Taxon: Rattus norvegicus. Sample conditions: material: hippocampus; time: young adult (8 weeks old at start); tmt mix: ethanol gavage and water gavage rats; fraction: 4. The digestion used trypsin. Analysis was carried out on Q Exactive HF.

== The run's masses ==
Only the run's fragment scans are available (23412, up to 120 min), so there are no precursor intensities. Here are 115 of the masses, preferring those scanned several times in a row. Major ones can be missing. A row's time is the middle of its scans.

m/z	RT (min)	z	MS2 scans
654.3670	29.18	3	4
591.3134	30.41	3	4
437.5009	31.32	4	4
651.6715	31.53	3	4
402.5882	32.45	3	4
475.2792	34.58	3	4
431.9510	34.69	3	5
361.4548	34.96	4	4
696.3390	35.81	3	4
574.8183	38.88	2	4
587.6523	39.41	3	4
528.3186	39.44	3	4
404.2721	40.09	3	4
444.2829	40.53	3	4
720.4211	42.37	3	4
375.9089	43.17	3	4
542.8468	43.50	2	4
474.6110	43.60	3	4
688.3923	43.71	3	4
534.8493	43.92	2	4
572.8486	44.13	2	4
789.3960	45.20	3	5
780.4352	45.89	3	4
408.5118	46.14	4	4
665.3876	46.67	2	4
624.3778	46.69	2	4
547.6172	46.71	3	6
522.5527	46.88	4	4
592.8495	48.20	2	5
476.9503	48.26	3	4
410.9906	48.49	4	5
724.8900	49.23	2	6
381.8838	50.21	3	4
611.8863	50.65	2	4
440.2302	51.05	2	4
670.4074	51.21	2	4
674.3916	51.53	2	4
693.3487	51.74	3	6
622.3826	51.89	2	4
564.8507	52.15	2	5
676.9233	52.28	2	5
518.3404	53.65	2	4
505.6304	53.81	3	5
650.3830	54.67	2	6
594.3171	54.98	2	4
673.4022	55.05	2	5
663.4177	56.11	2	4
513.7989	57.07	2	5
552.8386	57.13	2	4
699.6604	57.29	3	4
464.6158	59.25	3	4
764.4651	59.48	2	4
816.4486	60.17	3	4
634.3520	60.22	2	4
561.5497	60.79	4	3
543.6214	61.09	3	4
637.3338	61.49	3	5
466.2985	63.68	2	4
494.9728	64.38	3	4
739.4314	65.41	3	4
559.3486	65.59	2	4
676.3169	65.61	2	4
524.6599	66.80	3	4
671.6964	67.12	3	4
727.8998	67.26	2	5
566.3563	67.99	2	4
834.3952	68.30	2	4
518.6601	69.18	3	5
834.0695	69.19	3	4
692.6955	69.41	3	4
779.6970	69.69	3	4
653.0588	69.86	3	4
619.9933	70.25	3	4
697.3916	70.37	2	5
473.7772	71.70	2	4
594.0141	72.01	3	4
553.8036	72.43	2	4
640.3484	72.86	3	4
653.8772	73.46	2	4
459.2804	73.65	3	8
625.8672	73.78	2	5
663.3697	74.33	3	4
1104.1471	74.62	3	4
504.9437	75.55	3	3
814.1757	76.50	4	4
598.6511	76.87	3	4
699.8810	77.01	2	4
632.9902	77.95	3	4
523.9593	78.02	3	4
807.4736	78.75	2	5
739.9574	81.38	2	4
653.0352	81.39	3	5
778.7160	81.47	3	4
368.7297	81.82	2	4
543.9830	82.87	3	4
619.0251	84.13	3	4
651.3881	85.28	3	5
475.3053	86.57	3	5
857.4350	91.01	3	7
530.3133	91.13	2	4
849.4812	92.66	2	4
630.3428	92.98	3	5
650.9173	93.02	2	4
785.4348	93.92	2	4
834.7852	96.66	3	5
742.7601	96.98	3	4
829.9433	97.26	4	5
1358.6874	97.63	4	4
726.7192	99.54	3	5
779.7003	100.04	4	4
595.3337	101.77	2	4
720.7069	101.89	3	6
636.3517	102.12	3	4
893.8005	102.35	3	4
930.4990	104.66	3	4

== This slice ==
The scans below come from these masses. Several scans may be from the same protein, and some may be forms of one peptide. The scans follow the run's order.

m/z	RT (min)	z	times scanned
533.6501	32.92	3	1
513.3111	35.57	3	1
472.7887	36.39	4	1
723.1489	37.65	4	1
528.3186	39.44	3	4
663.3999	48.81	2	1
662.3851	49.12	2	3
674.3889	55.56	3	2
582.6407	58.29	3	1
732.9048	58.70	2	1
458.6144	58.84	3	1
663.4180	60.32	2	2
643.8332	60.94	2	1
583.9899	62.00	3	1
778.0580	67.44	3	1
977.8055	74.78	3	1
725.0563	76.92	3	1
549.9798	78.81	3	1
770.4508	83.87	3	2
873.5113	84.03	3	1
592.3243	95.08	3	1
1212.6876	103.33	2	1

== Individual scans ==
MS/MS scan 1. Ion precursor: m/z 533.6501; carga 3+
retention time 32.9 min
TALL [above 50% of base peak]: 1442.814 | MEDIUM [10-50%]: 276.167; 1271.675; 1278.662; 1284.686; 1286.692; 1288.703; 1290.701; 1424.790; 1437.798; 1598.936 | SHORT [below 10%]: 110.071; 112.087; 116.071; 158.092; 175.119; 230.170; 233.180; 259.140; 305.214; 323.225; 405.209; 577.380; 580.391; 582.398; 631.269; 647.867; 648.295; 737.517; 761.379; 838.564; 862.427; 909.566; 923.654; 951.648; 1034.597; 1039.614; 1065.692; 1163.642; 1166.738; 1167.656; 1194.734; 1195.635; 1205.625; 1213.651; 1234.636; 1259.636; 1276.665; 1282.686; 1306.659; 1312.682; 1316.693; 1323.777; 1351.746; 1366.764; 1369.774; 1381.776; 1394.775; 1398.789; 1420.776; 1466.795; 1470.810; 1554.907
Proposed sequence: (tmtpro)-K(tmtpro)TLNEETR [almost certain]
Source protein: ATPase family AAA domain-containing protein 3A (Atad3a, Q3KRE0)
Ion assignments:
112.087 R-NH3 immonium
158.092 y1-NH3+
175.119 y1+
259.140 y2-NH3+
276.167 y2+
305.214 whole tag
405.209 y3+
631.269 y5-NH3+
648.295 y5+
737.517 b1+
761.379 y6+
838.564 b2+
862.427 y7+
923.654 a3+
951.648 b3+
1065.692 b4+
1166.738 a5+
1194.734 b5+
1323.777 b6+
1598.936 precursor+

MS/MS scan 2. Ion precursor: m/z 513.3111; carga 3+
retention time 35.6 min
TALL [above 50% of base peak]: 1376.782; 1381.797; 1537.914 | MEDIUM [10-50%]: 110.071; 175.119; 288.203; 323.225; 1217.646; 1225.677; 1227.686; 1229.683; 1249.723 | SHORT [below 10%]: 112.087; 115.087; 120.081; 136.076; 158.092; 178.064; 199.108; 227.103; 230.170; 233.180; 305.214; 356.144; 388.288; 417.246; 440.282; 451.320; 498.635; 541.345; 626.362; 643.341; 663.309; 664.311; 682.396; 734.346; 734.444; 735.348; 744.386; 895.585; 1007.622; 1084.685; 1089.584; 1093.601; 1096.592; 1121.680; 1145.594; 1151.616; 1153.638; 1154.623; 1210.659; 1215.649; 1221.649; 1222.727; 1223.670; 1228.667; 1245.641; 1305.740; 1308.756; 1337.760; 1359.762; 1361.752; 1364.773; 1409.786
Proposed sequence: (tmtpro)-GK(tmtpro)TPEEIR [highly likely]
Source protein: S-phase kinase-associated protein 1 (Skp1, Q6PEC4)
Ion assignments:
112.087 R-NH3 immonium
158.092 y1-NH3+
175.119 y1+
288.203 y2+
305.214 whole tag
417.246 y3+
643.341 y5+
744.386 y6+
895.585 b3+
1121.680 b5+
1537.914 precursor+

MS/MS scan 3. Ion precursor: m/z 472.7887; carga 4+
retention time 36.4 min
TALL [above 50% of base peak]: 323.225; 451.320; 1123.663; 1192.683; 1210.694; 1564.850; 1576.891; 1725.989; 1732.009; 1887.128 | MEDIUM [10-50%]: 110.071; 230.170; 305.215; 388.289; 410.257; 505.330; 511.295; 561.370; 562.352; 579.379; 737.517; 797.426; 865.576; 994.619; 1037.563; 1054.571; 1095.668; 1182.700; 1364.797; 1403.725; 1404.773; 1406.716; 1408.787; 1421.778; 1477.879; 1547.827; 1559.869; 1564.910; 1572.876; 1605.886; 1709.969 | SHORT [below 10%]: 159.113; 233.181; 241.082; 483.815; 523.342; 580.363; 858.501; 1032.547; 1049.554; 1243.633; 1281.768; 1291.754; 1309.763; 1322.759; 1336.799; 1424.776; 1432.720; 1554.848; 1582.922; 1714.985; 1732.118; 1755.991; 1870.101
Proposed sequence: (tmtpro)-K(tmtpro)QEESVQK(tmtpro) [almost certain]
Source protein: ATPase family AAA domain-containing protein 3A (Atad3a, Q3KRE0)
Ion assignments:
305.215 whole tag
451.320 y1+
561.370 y2-H2O+
562.352 y2-NH3+
579.379 y2+
737.517 b1+
865.576 b2+
994.619 b3+
1095.668 a4+
1123.663 b4+
1182.700 a5+
1192.683 b5-H2O+
1210.694 b5+
1281.768 a6+
1291.754 b6-H2O+
1309.763 b6+

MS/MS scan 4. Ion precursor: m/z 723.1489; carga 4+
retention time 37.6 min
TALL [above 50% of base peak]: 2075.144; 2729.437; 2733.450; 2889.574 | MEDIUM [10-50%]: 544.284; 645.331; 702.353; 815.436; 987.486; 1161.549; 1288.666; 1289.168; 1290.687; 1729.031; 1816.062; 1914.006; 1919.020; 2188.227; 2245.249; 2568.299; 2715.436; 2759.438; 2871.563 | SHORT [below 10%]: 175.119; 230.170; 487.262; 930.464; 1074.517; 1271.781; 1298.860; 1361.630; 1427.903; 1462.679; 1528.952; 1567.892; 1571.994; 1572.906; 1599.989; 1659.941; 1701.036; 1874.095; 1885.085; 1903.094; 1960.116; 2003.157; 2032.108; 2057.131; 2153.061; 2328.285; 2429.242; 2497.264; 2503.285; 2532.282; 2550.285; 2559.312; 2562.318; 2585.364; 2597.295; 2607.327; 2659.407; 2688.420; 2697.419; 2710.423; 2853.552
Proposed sequence: (tmtpro)-K(tmtpro)K(tmtpro)EETAESSGDLGTGPQSR [almost certain]
Source protein: Solute carrier family 35, member F3 (Slc35f3, M0RA35)
Ion assignments:
175.119 y1+
487.262 y4+
544.284 y5+
645.331 y6+
702.353 y7+
815.436 y8+
930.464 y9+
987.486 y10+
1074.517 y11+
1161.549 y12+
1298.860 b3+
1361.630 y14+
1427.903 b4+
1462.679 y15+
1528.952 b5+
1571.994 a6+
1599.989 b6+
1701.036 a7+
1729.031 b7+
1816.062 b8+
1885.085 b9-H2O+
1903.094 b9+
1960.116 b10+
2057.131 b11-H2O+
2075.144 b11+
2153.061 y18+
2188.227 b12+
2245.249 b13+
2328.285 b14-H2O+
2889.574 precursor+

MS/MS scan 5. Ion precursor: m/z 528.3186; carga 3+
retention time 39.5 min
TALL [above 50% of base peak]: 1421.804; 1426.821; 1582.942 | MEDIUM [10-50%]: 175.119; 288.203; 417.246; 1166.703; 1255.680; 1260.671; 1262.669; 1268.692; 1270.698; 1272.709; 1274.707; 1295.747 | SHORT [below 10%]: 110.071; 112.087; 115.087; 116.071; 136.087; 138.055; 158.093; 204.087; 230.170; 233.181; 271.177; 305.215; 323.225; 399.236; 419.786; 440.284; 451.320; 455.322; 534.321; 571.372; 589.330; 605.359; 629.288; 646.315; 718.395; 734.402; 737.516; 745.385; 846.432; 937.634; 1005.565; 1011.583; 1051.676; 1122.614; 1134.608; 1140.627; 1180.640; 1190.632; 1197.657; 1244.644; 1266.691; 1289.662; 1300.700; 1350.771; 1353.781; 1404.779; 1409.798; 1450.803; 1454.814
Proposed sequence: (tmtpro)-K(tmtpro)TVNDELR [almost certain]
Source protein: EFR3 homolog A (Efr3a, A0ABK0LXL3)
Ion assignments:
112.087 R-NH3 immonium
158.093 y1-NH3+
175.119 y1+
271.177 y2-NH3+
288.203 y2+
305.215 whole tag
399.236 y3-H2O+
417.246 y3+
419.786 b2++
629.288 y5-NH3+
646.315 y5+
737.516 b1+
745.385 y6+
846.432 y7+
937.634 b3+
1051.676 b4+
1166.703 b5+
1295.747 b6+
1582.942 precursor+
Likely co-fragmented peptide: (tmtpro)-AASAEEQATIER [z=3] - b3+ 534.321, y5+ 589.330, b4+ 605.359, b5+ 734.402

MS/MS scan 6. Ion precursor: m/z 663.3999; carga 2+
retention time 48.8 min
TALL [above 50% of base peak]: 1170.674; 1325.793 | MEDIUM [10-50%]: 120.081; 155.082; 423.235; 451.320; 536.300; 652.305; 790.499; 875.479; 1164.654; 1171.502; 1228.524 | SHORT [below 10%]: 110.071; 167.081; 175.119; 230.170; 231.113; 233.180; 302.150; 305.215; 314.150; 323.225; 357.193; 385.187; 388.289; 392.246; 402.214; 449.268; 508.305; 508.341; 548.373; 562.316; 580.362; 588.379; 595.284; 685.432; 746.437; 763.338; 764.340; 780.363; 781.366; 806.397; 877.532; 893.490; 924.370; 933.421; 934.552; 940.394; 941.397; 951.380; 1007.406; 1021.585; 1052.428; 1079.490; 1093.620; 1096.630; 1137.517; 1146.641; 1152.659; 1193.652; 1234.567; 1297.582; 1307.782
Proposed sequence: (tmtpro)-SGSPLEK(tmtpro) [highly likely]
Source protein: Eukaryotic translation initiation factor 4E nuclear import factor 1 (Eif4enif1, A0A8I6A9M0)
Ion assignments:
305.215 whole tag
392.246 b1+
449.268 b2+
451.320 y1+
508.305 a3+
536.300 b3+
580.362 y2+
746.437 b5+
790.499 y4+
875.479 b6+
877.532 y5+
934.552 y6+
1325.793 precursor+

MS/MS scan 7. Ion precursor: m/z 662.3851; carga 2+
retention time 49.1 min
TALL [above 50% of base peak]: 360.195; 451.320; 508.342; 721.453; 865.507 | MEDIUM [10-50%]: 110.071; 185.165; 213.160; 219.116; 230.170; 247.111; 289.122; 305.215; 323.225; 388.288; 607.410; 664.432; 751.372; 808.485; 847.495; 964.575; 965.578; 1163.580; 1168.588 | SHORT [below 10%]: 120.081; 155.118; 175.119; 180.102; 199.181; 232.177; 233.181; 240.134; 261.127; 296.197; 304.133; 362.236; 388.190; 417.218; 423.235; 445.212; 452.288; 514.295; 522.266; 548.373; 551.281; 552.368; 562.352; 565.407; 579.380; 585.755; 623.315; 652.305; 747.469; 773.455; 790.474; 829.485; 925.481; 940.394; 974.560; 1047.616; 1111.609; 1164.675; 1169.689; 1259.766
Proposed sequence: VIM(ox)VGSGGVGK(tmtpro) [almost certain]
Source protein: Ras-related protein Ral-A (Rala, P63322) (or a close relative)
Ion assignments:
185.165 a2+
213.160 b2+
219.116 M(ox)V-CO internal
247.111 M(ox)V internal
261.127 IM(ox) internal
296.197 b3-CH4SO+
304.133 M(ox)VG internal
305.215 whole tag
360.195 b3+
417.218 IM(ox)VG internal
451.320 y1+
452.288 b5-CH4SO+
508.342 y2+
607.410 y3+
664.432 y4+
721.453 y5+
790.474 y6-H2O+
808.485 y6+
847.495 y7-H2O+
865.507 y7+
964.575 y8+
965.578 y8+ 13C
1047.616 y9-CH4SO+
1111.609 y9+

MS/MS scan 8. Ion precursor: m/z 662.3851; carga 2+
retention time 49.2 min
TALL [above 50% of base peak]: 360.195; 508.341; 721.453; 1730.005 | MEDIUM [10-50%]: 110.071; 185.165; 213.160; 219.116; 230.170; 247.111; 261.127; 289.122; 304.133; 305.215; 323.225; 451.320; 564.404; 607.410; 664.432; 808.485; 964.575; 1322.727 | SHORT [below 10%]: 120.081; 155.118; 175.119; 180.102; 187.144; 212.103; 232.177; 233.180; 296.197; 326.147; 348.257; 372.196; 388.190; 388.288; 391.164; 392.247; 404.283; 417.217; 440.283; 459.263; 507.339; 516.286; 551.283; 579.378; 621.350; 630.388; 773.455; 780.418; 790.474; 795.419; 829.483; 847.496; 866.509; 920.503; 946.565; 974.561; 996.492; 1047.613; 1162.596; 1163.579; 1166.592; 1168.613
The same precursor as scan 7 and at about the same time. Recurring here: that scan's b3+, y1+, y2+, y3+, y4+, y5+, y6+ and y8+.
Proposed sequence: VIM(ox)VGSGGVGK(tmtpro) [almost certain]
Source protein: Ras-related protein Ral-A (Rala, P63322) (or a close relative)
Ion assignments:
185.165 a2+
213.160 b2+
219.116 M(ox)V-CO internal
247.111 M(ox)V internal
261.127 IM(ox) internal
296.197 b3-CH4SO+
304.133 M(ox)VG internal
305.215 whole tag
360.195 b3+
391.164 M(ox)VGS internal
417.217 IM(ox)VG internal
451.320 y1+
459.263 b4+
508.341 y2+
516.286 b5+
607.410 y3+
630.388 precursor-CH4SO++
664.432 y4+
721.453 y5+
790.474 y6-H2O+
808.485 y6+
847.496 y7-H2O+
946.565 y8-H2O+
964.575 y8+
1047.613 y9-CH4SO+

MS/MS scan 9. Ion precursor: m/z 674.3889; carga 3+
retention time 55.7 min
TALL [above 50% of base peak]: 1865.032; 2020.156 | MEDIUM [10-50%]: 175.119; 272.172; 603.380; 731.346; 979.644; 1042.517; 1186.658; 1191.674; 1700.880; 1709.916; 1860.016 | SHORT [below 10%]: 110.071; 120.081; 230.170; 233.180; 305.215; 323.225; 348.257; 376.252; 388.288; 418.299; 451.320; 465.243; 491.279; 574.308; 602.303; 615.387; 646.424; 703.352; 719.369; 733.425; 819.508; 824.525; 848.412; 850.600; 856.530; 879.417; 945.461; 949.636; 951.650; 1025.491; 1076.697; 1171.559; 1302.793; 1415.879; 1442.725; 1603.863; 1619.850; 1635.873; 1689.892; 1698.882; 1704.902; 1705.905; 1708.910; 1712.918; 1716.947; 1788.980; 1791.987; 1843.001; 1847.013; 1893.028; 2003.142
Proposed sequence: (tmtpro)-LK(tmtpro)EPPELQSSER [almost certain]
Source protein: Interleukin-1 receptor accessory protein (Il1rap, D1M8S3)
Ion assignments:
175.119 y1+
305.215 whole tag
418.299 b1+
719.369 y6+
848.412 y7+
850.600 b2+
945.461 y8+
951.650 a3+
979.644 b3+
1025.491 y9-NH3+
1042.517 y9+
1076.697 b4+
1171.559 y10+
1302.793 b6+
1415.879 b7+
1603.863 y11+

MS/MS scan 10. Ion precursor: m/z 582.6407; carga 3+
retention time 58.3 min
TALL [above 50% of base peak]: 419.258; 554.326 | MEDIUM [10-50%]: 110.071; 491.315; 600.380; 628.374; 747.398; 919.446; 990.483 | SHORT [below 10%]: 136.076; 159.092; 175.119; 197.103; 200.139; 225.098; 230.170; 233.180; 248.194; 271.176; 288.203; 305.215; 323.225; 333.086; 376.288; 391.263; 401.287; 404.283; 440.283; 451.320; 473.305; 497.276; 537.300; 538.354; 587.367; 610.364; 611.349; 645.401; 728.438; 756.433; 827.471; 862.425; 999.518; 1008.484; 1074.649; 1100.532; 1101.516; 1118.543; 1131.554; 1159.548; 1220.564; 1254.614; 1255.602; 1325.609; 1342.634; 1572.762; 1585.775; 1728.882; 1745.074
Proposed sequence: (tmtpro)-VSHQAGDC(cam)WLIR [almost certain]
Source protein: Major vault protein (Mvp, Q62667)
Ion assignments:
110.071 H immonium
159.092 W immonium
175.119 y1+
197.103 SH-CO internal
225.098 SH internal
271.176 y2-NH3+
288.203 y2+
305.215 whole tag
333.086 GDC(cam) internal
376.288 a1+
401.287 y3+
404.283 b1+
473.305 b2-H2O+
491.315 b2+
587.367 y4+
600.380 a3+
610.364 b3-H2O+
628.374 b3+
728.438 a4+
747.398 y5+
756.433 b4+
827.471 b5+
862.425 y6+
919.446 y7+
990.483 y8+
999.518 b7+
1100.532 y9-H2O+
1101.516 y9-NH3+
1118.543 y9+
1131.554 a8+
1159.548 b8+
1255.602 y10+
1325.609 y11-NH3+
1342.634 y11+

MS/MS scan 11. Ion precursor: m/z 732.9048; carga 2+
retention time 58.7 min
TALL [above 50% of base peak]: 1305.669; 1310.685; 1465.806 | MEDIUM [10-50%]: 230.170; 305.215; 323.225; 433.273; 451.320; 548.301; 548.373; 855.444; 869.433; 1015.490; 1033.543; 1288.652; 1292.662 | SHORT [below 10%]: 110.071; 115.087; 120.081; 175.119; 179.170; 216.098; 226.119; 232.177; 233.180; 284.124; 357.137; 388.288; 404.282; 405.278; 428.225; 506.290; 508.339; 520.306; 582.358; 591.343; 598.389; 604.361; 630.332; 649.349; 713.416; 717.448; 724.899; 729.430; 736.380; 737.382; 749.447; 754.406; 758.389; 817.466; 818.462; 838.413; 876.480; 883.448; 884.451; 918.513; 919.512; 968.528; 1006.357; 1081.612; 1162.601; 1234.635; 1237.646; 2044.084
Proposed sequence: (tmtpro)-QDTSFMK(tmtpro) [highly likely]
Source protein: EFR3 homolog A (Efr3a, A0ABK0LXL3)
Ion assignments:
120.081 F immonium
305.215 whole tag
405.278 a1+
433.273 b1+
451.320 y1+
520.306 a2+
548.301 b2+
582.358 y2+
649.349 b3+
729.430 y3+
736.380 b4+
883.448 b5+

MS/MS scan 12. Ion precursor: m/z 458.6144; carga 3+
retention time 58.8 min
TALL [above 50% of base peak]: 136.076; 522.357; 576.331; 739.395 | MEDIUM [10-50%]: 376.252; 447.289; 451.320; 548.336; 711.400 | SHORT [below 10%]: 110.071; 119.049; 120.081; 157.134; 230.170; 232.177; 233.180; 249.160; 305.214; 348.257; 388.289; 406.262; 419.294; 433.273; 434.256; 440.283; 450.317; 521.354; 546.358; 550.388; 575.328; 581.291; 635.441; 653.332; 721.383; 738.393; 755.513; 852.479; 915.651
Proposed sequence: (tmtpro)-AAEYIAK(tmtpro) [almost certain]
Source protein: Chimerin 1 (Chn1, A0A8I5ZUM2)
Ion assignments:
136.076 Y immonium
305.214 whole tag
348.257 a1+
376.252 b1+
419.294 a2+
447.289 b2+
451.320 y1+
522.357 y2+
548.336 a3+
576.331 b3+
635.441 y3+
711.400 a4+
721.383 b4-H2O+
739.395 b4+
852.479 b5+

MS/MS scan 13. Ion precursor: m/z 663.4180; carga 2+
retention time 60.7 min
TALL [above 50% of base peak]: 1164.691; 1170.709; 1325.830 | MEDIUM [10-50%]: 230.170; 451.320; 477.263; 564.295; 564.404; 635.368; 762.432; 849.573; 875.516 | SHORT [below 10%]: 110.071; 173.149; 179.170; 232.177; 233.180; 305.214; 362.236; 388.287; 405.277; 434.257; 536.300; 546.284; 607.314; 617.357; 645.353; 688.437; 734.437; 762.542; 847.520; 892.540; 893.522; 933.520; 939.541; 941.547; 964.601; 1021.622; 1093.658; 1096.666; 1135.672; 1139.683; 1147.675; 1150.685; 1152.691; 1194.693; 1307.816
Proposed sequence: (tmtpro)-GDSVVLK(tmtpro) [almost certain]
Source protein: Immunoglobulin superfamily member 8 (Igsf8, A0A8I6ANQ3)
Ion assignments:
305.214 whole tag
362.236 b1+
451.320 y1+
477.263 b2+
536.300 a3+
546.284 b3-H2O+
564.295 b3+
564.404 y2+
645.353 b4-H2O+
734.437 a5+
762.432 b5+
762.542 y4+
847.520 a6+
849.573 y5+
875.516 b6+
964.601 y6+
1325.830 precursor+

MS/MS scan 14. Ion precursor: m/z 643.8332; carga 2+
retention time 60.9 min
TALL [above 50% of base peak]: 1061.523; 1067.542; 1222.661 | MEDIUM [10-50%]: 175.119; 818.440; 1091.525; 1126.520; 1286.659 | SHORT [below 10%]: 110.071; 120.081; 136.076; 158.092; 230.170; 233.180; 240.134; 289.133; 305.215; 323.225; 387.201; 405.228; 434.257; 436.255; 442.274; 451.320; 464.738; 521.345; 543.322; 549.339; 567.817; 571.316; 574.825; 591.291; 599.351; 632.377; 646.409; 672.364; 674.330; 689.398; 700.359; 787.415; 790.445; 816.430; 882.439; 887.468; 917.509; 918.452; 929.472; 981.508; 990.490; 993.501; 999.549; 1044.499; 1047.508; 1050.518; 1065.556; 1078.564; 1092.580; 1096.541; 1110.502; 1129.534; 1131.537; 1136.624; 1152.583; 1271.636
Proposed sequence: (tmtpro)-MLM(ox)GEVMR [highly likely]
Source protein: V-type proton ATPase subunit D (Atp6v1d, A0A8I6A161)
Ion assignments:
158.092 y1-NH3+
175.119 y1+
289.133 y2-NH3+
305.215 whole tag
405.228 y3+
436.255 b1+
521.345 a2+
549.339 b2+
591.291 y5+
632.377 b3-CH4SO+
674.330 y6-CH4SO+
689.398 b4-CH4SO+
787.415 y7-CH4SO+
818.440 b5-CH4SO+
882.439 b5+
917.509 b6-CH4SO+
981.508 b6+
1286.659 precursor+

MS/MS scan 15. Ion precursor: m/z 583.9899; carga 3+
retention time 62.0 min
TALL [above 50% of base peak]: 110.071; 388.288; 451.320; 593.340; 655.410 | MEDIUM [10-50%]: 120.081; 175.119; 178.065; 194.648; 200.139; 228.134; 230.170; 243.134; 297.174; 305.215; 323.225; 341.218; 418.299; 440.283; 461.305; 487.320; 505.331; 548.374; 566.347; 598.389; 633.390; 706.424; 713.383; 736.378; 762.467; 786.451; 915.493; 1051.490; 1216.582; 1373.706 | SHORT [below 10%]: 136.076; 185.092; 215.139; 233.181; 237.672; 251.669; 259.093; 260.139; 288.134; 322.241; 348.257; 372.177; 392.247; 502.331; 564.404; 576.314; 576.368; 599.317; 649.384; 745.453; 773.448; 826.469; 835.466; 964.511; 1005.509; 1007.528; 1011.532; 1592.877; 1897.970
Proposed sequence: C(cam)K(tmtpro)LEEMGFK(tmtpro) [almost certain]
Source protein: Septin-11 (Septin11, B3GNI6)
Ion assignments:
120.081 F immonium
297.174 b2++
305.215 whole tag
372.177 LEE internal
451.320 y1+
576.314 b2-NH3+
593.340 b2+
598.389 y2+
655.410 y3+
706.424 b3+
786.451 y4+
835.466 b4+
915.493 y5+
964.511 b5+

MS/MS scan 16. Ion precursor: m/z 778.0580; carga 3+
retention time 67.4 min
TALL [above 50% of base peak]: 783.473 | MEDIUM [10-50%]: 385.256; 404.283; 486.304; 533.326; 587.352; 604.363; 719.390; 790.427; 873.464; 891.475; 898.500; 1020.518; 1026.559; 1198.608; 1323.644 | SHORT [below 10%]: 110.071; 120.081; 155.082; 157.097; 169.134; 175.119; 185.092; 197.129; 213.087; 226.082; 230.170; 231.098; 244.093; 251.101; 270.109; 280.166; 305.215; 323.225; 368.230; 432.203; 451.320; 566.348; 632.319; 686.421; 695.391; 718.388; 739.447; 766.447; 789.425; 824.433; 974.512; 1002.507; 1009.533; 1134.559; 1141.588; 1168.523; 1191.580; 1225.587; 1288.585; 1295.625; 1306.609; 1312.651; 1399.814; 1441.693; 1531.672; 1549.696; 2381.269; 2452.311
Proposed sequence: (tmtpro)-VEADATENGDQDPVTTPLR [almost certain]
Source protein: Bridge-like lipid transfer protein family member 3A (Bltp3a, A0A8I5ZTR4)
Ion assignments:
169.134 PV-CO internal
175.119 y1+
185.092 DP-CO internal
197.129 PV internal
213.087 DP internal
226.082 EN-H2O internal
231.098 TE internal
244.093 EN internal
305.215 whole tag
368.230 y3-NH3+
385.256 y3+
404.283 b1+
486.304 y4+
533.326 b2+
587.352 y5+
604.363 b3+
686.421 y6+
719.390 b4+
766.447 y7-NH3+
783.473 y7+
790.427 b5+
873.464 b6-H2O+
891.475 b6+
898.500 y8+
1002.507 b7-H2O+
1009.533 y9-NH3+
1020.518 b7+
1026.559 y9+
1134.559 b8+
1141.588 y10+
1191.580 b9+
1198.608 y11+
1295.625 y12-NH3+
1306.609 b10+
1312.651 y12+
1441.693 y13+
1531.672 b12-H2O+
1549.696 b12+

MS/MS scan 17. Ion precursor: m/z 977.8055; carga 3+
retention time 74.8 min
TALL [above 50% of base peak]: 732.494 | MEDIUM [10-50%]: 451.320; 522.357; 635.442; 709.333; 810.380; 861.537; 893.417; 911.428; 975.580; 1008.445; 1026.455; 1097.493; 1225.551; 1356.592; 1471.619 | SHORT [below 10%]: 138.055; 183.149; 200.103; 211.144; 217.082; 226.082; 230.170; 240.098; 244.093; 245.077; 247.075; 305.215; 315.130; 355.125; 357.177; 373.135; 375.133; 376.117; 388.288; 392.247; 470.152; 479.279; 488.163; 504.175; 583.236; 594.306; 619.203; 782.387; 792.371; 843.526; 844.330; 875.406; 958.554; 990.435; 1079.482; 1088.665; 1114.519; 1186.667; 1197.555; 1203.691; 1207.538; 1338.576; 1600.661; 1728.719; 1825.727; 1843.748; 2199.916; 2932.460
Proposed sequence: (tmtpro)-SSDDTTDAQMDEQDLNEPLAK(tmtpro) [almost certain]
Source protein: Sarcolemmal membrane-associated protein (Slmap, A0A8I5ZPF2)
Ion assignments:
183.149 PL-CO internal
200.103 AQ internal
211.144 PL internal
217.082 DT internal
244.093 QD internal
245.077 DE internal
247.075 MD internal
305.215 whole tag
315.130 DAQ internal
355.125 DEQ-H2O internal
357.177 QDL internal
373.135 DEQ internal
375.133 QMD internal
376.117 MDE internal
392.247 b1+
451.320 y1+
479.279 b2+
488.163 DEQD internal
504.175 QMDE internal
522.357 y2+
594.306 b3+
635.442 y3+
709.333 b4+
732.494 y4+
782.387 a5+
792.371 b5-H2O+
810.380 b5+
843.526 y5-H2O+
861.537 y5+
893.417 b6-H2O+
911.428 b6+
958.554 y6-NH3+
975.580 y6+
1008.445 b7-H2O+
1026.455 b7+
1079.482 b8-H2O+
1088.665 y7+
1097.493 b8+
1186.667 y8-NH3+
1197.555 a9+
1203.691 y8+
1207.538 b9-H2O+
1225.551 b9+
1338.576 b10-H2O+
1356.592 b10+
1471.619 b11+
1600.661 b12+
1728.719 b13+
1825.727 b14-H2O+
1843.748 b14+
2199.916 b17+

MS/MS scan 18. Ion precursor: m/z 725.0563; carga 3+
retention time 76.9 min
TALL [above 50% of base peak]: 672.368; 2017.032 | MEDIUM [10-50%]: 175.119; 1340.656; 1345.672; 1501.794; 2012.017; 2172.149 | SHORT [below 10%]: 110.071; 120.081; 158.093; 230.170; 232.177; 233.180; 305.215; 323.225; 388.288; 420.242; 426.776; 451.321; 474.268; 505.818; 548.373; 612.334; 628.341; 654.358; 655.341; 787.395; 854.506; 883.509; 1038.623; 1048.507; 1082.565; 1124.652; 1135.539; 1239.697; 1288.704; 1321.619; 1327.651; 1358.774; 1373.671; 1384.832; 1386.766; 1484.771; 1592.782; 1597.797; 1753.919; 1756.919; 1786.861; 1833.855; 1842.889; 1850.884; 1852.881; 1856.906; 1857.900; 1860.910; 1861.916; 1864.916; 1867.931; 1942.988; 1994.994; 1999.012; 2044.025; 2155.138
Proposed sequence: (tmtpro)-DK(tmtpro)WSNFDPTGLER [almost certain]
Source protein: ATPase family AAA domain-containing protein 3A (Atad3a, Q3KRE0)
Ion assignments:
120.081 F immonium
158.093 y1-NH3+
175.119 y1+
305.215 whole tag
420.242 b1+
426.776 b2++
474.268 y4+
654.358 y6-H2O+
655.341 y6-NH3+
672.368 y6+
787.395 y7+
1038.623 b3+
1048.507 y9+
1135.539 y10+
1239.697 b5+
1321.619 y11+
1358.774 a6+
1386.766 b6+
1484.771 b7-NH3+
1501.794 b7+
1753.919 y12+
1756.919 b10+

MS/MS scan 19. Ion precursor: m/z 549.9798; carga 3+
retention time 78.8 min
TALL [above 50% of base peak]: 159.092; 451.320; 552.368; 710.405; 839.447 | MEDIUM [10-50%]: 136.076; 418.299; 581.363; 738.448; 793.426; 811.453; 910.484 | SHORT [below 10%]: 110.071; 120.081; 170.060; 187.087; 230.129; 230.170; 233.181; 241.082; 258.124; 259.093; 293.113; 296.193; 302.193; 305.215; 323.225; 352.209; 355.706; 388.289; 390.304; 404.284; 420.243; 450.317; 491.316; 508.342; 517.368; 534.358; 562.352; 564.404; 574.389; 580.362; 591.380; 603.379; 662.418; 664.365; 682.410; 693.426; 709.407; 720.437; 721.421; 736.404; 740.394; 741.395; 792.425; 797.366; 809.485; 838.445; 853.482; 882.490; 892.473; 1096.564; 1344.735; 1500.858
Proposed sequence: (tmtpro)-IYEEAWTK(tmtpro) [almost certain]
Source protein: N(alpha)-acetyltransferase 15, NatA auxiliary subunit (Naa15, D3ZD89)
Ion assignments:
136.076 Y immonium
159.092 W immonium
230.129 AW-CO internal
241.082 EE-H2O internal
258.124 AW internal
259.093 EE internal
293.113 YE internal
305.215 whole tag
390.304 a1+
418.299 b1+
451.320 y1+
534.358 y2-H2O+
552.368 y2+
581.363 b2+
682.410 a3+
710.405 b3+
720.437 y3-H2O+
721.421 y3-NH3+
738.448 y3+
809.485 y4+
811.453 a4+
839.447 b4+
882.490 a5+
892.473 b5-H2O+
910.484 b5+
1096.564 b6+

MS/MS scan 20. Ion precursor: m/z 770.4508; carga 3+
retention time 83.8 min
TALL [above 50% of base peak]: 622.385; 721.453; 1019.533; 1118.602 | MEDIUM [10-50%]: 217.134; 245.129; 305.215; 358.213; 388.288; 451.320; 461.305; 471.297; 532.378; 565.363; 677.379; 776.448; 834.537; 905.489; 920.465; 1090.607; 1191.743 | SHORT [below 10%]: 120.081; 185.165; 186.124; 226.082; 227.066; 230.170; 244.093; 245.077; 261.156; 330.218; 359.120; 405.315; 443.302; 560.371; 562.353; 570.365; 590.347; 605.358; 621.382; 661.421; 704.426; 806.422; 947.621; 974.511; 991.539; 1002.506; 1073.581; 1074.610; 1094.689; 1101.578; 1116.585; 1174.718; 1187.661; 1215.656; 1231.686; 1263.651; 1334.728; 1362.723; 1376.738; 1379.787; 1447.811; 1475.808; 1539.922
Proposed sequence: VK(tmtpro)EDENVPFLLVGNK(tmtpro) [almost certain]
Source protein: Ras-related protein Ral-A (Rala, P63322)
Ion assignments:
120.081 F immonium
217.134 PF-CO internal
226.082 EN-H2O internal
227.066 ED-H2O internal
244.093 EN internal
245.077 ED internal
245.129 PF internal
305.215 whole tag
358.213 PFL internal
359.120 DEN internal
451.320 y1+
471.297 PFLL internal
532.378 b2+
562.353 K(tmtpro)E internal
565.363 y2+
570.365 PFLLV internal
605.358 y3-NH3+
622.385 y3+
661.421 b3+
677.379 K(tmtpro)ED internal
704.426 y4-NH3+
721.453 y4+
776.448 b4+
806.422 K(tmtpro)EDE internal
834.537 y5+
905.489 b5+
947.621 y6+
991.539 a6+
1002.506 b6-NH3+
1019.533 b6+
1090.607 a7+
1094.689 y7+
1101.578 b7-NH3+
1118.602 b7+
1174.718 y8-NH3+
1187.661 a8+
1191.743 y8+
1215.656 b8+
1334.728 a9+
1362.723 b9+
1447.811 a10+
1475.808 b10+

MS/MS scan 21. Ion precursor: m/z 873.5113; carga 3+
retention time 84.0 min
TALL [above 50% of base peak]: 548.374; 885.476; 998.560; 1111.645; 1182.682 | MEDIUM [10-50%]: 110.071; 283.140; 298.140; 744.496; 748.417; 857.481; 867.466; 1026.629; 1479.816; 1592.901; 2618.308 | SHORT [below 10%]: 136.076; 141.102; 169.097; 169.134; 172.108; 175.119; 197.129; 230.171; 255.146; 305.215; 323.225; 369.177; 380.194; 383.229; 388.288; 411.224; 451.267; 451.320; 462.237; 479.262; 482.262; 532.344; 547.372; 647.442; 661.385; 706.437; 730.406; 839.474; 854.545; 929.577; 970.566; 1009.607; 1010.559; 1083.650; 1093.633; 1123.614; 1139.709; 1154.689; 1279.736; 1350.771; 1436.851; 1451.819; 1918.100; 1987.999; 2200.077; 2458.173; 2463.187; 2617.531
Proposed sequence: (tmtpro)-NLESHLLAPAEIPGQPVPK(tmtpro) [almost certain]
Source protein: Eukaryotic translation initiation factor 4E nuclear import factor 1 (Eif4enif1, A0A8I6A9M0)
Ion assignments:
110.071 H immonium
141.102 AP-CO internal
169.097 AP internal
169.134 PV-CO internal
197.129 PV internal
283.140 PGQ internal
298.140 PAE internal
305.215 whole tag
369.177 APAE internal
380.194 PGQP internal
411.224 PAEI internal
451.267 SHLL internal
451.320 y1+
479.262 PGQPV internal
532.344 b2+
548.374 y2+
647.442 y3+
661.385 b3+
730.406 b4-H2O+
744.496 y4+
748.417 b4+
857.481 a5+
867.466 b5-H2O+
885.476 b5+
929.577 y6+
970.566 y16-H2O++
998.560 b6+
1009.607 y7-NH3+
1026.629 y7+
1083.650 a7+
1093.633 b7-H2O+
1111.645 b7+
1139.709 y8+
1154.689 a8+
1182.682 b8+
1279.736 b9+
1350.771 b10+
1436.851 y11+
1451.819 a11+
1479.816 b11+
1592.901 b12+

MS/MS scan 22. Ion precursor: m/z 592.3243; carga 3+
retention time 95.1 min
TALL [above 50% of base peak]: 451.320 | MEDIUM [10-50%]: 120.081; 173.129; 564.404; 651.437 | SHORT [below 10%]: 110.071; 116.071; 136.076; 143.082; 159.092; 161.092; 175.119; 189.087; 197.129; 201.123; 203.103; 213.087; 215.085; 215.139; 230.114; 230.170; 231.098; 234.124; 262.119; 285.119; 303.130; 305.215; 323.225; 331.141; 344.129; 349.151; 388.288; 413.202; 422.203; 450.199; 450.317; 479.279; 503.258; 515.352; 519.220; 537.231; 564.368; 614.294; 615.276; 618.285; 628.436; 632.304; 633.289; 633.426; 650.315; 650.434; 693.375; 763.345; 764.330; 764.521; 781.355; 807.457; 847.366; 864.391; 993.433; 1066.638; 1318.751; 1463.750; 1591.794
Proposed sequence: TSNFSLMTELSIK(tmtpro) [almost certain]
Source protein: Target of rapamycin complex subunit LST8 (Mlst8, Q9Z2K5)
Ion assignments:
120.081 F immonium
161.092 a2+
173.129 SL-CO internal
189.087 b2+
201.123 SL internal
203.103 TE-CO internal
213.087 TE-H2O internal
231.098 TE internal
234.124 NF-CO internal
262.119 NF internal
285.119 b3-H2O+
303.130 b3+
305.215 whole tag
331.141 SNF-H2O internal
349.151 SNF internal
422.203 a4+
450.199 b4+
451.320 y1+
519.220 b5-H2O+
537.231 b5+
564.404 y2+
632.304 b6-H2O+
633.289 b6-NH3+
633.426 y3-H2O+
650.315 b6+
651.437 y3+
763.345 b7-H2O+
764.330 b7-NH3+
764.521 y4+
781.355 b7+
864.391 b8-H2O+
993.433 b9-H2O+

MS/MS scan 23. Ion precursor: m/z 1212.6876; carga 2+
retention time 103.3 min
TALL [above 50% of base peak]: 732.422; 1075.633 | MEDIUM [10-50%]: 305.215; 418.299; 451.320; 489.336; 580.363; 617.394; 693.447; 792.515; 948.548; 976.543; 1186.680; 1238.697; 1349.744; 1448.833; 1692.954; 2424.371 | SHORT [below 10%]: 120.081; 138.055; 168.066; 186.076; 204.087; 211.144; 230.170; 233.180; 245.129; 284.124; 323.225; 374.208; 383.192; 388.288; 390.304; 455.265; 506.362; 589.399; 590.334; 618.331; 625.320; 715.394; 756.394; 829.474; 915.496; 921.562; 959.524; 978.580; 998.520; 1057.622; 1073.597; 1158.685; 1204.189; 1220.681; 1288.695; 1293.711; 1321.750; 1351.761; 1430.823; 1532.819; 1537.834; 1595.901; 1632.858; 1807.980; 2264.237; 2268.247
Proposed sequence: (tmtpro)-LAQDPFPLYPGEVLEK(tmtpro) [almost certain]
Source protein: Major vault protein (Mvp, Q62667)
Ion assignments:
120.081 F immonium
211.144 PL internal
245.129 PF internal
284.124 PGE internal
305.215 whole tag
374.208 PLY internal
383.192 PGEV internal
390.304 a1+
418.299 b1+
451.320 y1+
455.265 PFPL internal
489.336 b2+
580.363 y2+
589.399 a3+
617.394 b3+
618.331 PFPLY internal
625.320 PGEVLE internal
693.447 y3+
715.394 b4-NH3+
732.422 b4+
792.515 y4+
829.474 b5+
921.562 y5+
948.548 a6+
959.524 b6-NH3+
976.543 b6+
978.580 y6+
1057.622 y7-H2O+
1073.597 b7+
1075.633 y7+
1158.685 a8+
1186.680 b8+
1220.681 y8-H2O+
1238.697 y8+
1321.750 a9+
1349.744 b9+
1430.823 y10-H2O+
1448.833 y10+
1595.901 y11+
1632.858 b12+
1692.954 y12+
1807.980 y13+
2424.371 precursor+

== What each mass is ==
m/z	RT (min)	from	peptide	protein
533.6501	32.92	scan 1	(tmtpro)-K(tmtpro)TLNEETR	Atad3a
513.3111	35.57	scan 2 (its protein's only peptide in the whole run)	(tmtpro)-GK(tmtpro)TPEEIR	Skp1 (rests on one peptide)
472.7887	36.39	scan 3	(tmtpro)-K(tmtpro)QEESVQK(tmtpro)	Atad3a
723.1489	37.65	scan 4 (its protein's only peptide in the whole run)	(tmtpro)-K(tmtpro)K(tmtpro)EETAESSGDLGTGPQSR	Slc35f3 (rests on one peptide)
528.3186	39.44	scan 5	(tmtpro)-K(tmtpro)TVNDELR	Efr3a
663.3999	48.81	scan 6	(tmtpro)-SGSPLEK(tmtpro)	Eif4enif1
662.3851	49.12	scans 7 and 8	VIM(ox)VGSGGVGK(tmtpro)	Rala (or a close relative)
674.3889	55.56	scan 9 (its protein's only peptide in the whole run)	(tmtpro)-LK(tmtpro)EPPELQSSER	Il1rap (rests on one peptide)
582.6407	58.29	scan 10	(tmtpro)-VSHQAGDC(cam)WLIR	Mvp
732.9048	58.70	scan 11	(tmtpro)-QDTSFMK(tmtpro)	Efr3a
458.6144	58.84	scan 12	(tmtpro)-AAEYIAK(tmtpro)	Chn1
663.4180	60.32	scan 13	(tmtpro)-GDSVVLK(tmtpro)	Igsf8
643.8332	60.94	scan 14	(tmtpro)-MLM(ox)GEVMR	Atp6v1d
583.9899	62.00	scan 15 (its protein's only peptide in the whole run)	C(cam)K(tmtpro)LEEMGFK(tmtpro)	Septin11 (rests on one peptide)
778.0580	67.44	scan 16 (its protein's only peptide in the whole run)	(tmtpro)-VEADATENGDQDPVTTPLR	Bltp3a (rests on one peptide)
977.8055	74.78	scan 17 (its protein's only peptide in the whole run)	(tmtpro)-SSDDTTDAQMDEQDLNEPLAK(tmtpro)	Slmap (rests on one peptide)
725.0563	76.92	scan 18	(tmtpro)-DK(tmtpro)WSNFDPTGLER	Atad3a
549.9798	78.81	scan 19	(tmtpro)-IYEEAWTK(tmtpro)	Naa15
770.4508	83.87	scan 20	VK(tmtpro)EDENVPFLLVGNK(tmtpro)	Rala
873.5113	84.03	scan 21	(tmtpro)-NLESHLLAPAEIPGQPVPK(tmtpro)	Eif4enif1
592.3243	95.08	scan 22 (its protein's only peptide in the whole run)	TSNFSLMTELSIK(tmtpro)	Mlst8 (rests on one peptide)
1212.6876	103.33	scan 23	(tmtpro)-LAQDPFPLYPGEVLEK(tmtpro)	Mvp

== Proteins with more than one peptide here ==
- Scans 1, 3 and 18: 3 peptides of ATPase family AAA domain-containing protein 3A (Atad3a, Q3KRE0). These scans cover residues 44-56, 116-123 and 157-164 of its 591 residues.
- Scans 5 and 11: 2 peptides of EFR3 homolog A (Efr3a, A0ABK0LXL3). These scans cover residues 205-212 and 543-549 of its 846 residues.
- Scans 6 and 21: 2 peptides of Eukaryotic translation initiation factor 4E nuclear import factor 1 (Eif4enif1, A0A8I6A9M0). These scans cover residues 155-161 and 525-543 of its 1004 residues.
- Scans 7, 8 and 20: 2 peptides of Ras-related protein Ral-A (Rala, P63322). These scans cover residues 17-27 and 114-128 of its 206 residues. 1 of the peptides could also come from a close relative.
- Scans 10 and 23: 2 peptides of Major vault protein (Mvp, Q62667). These scans cover residues 92-107 and 349-360 of its 861 residues.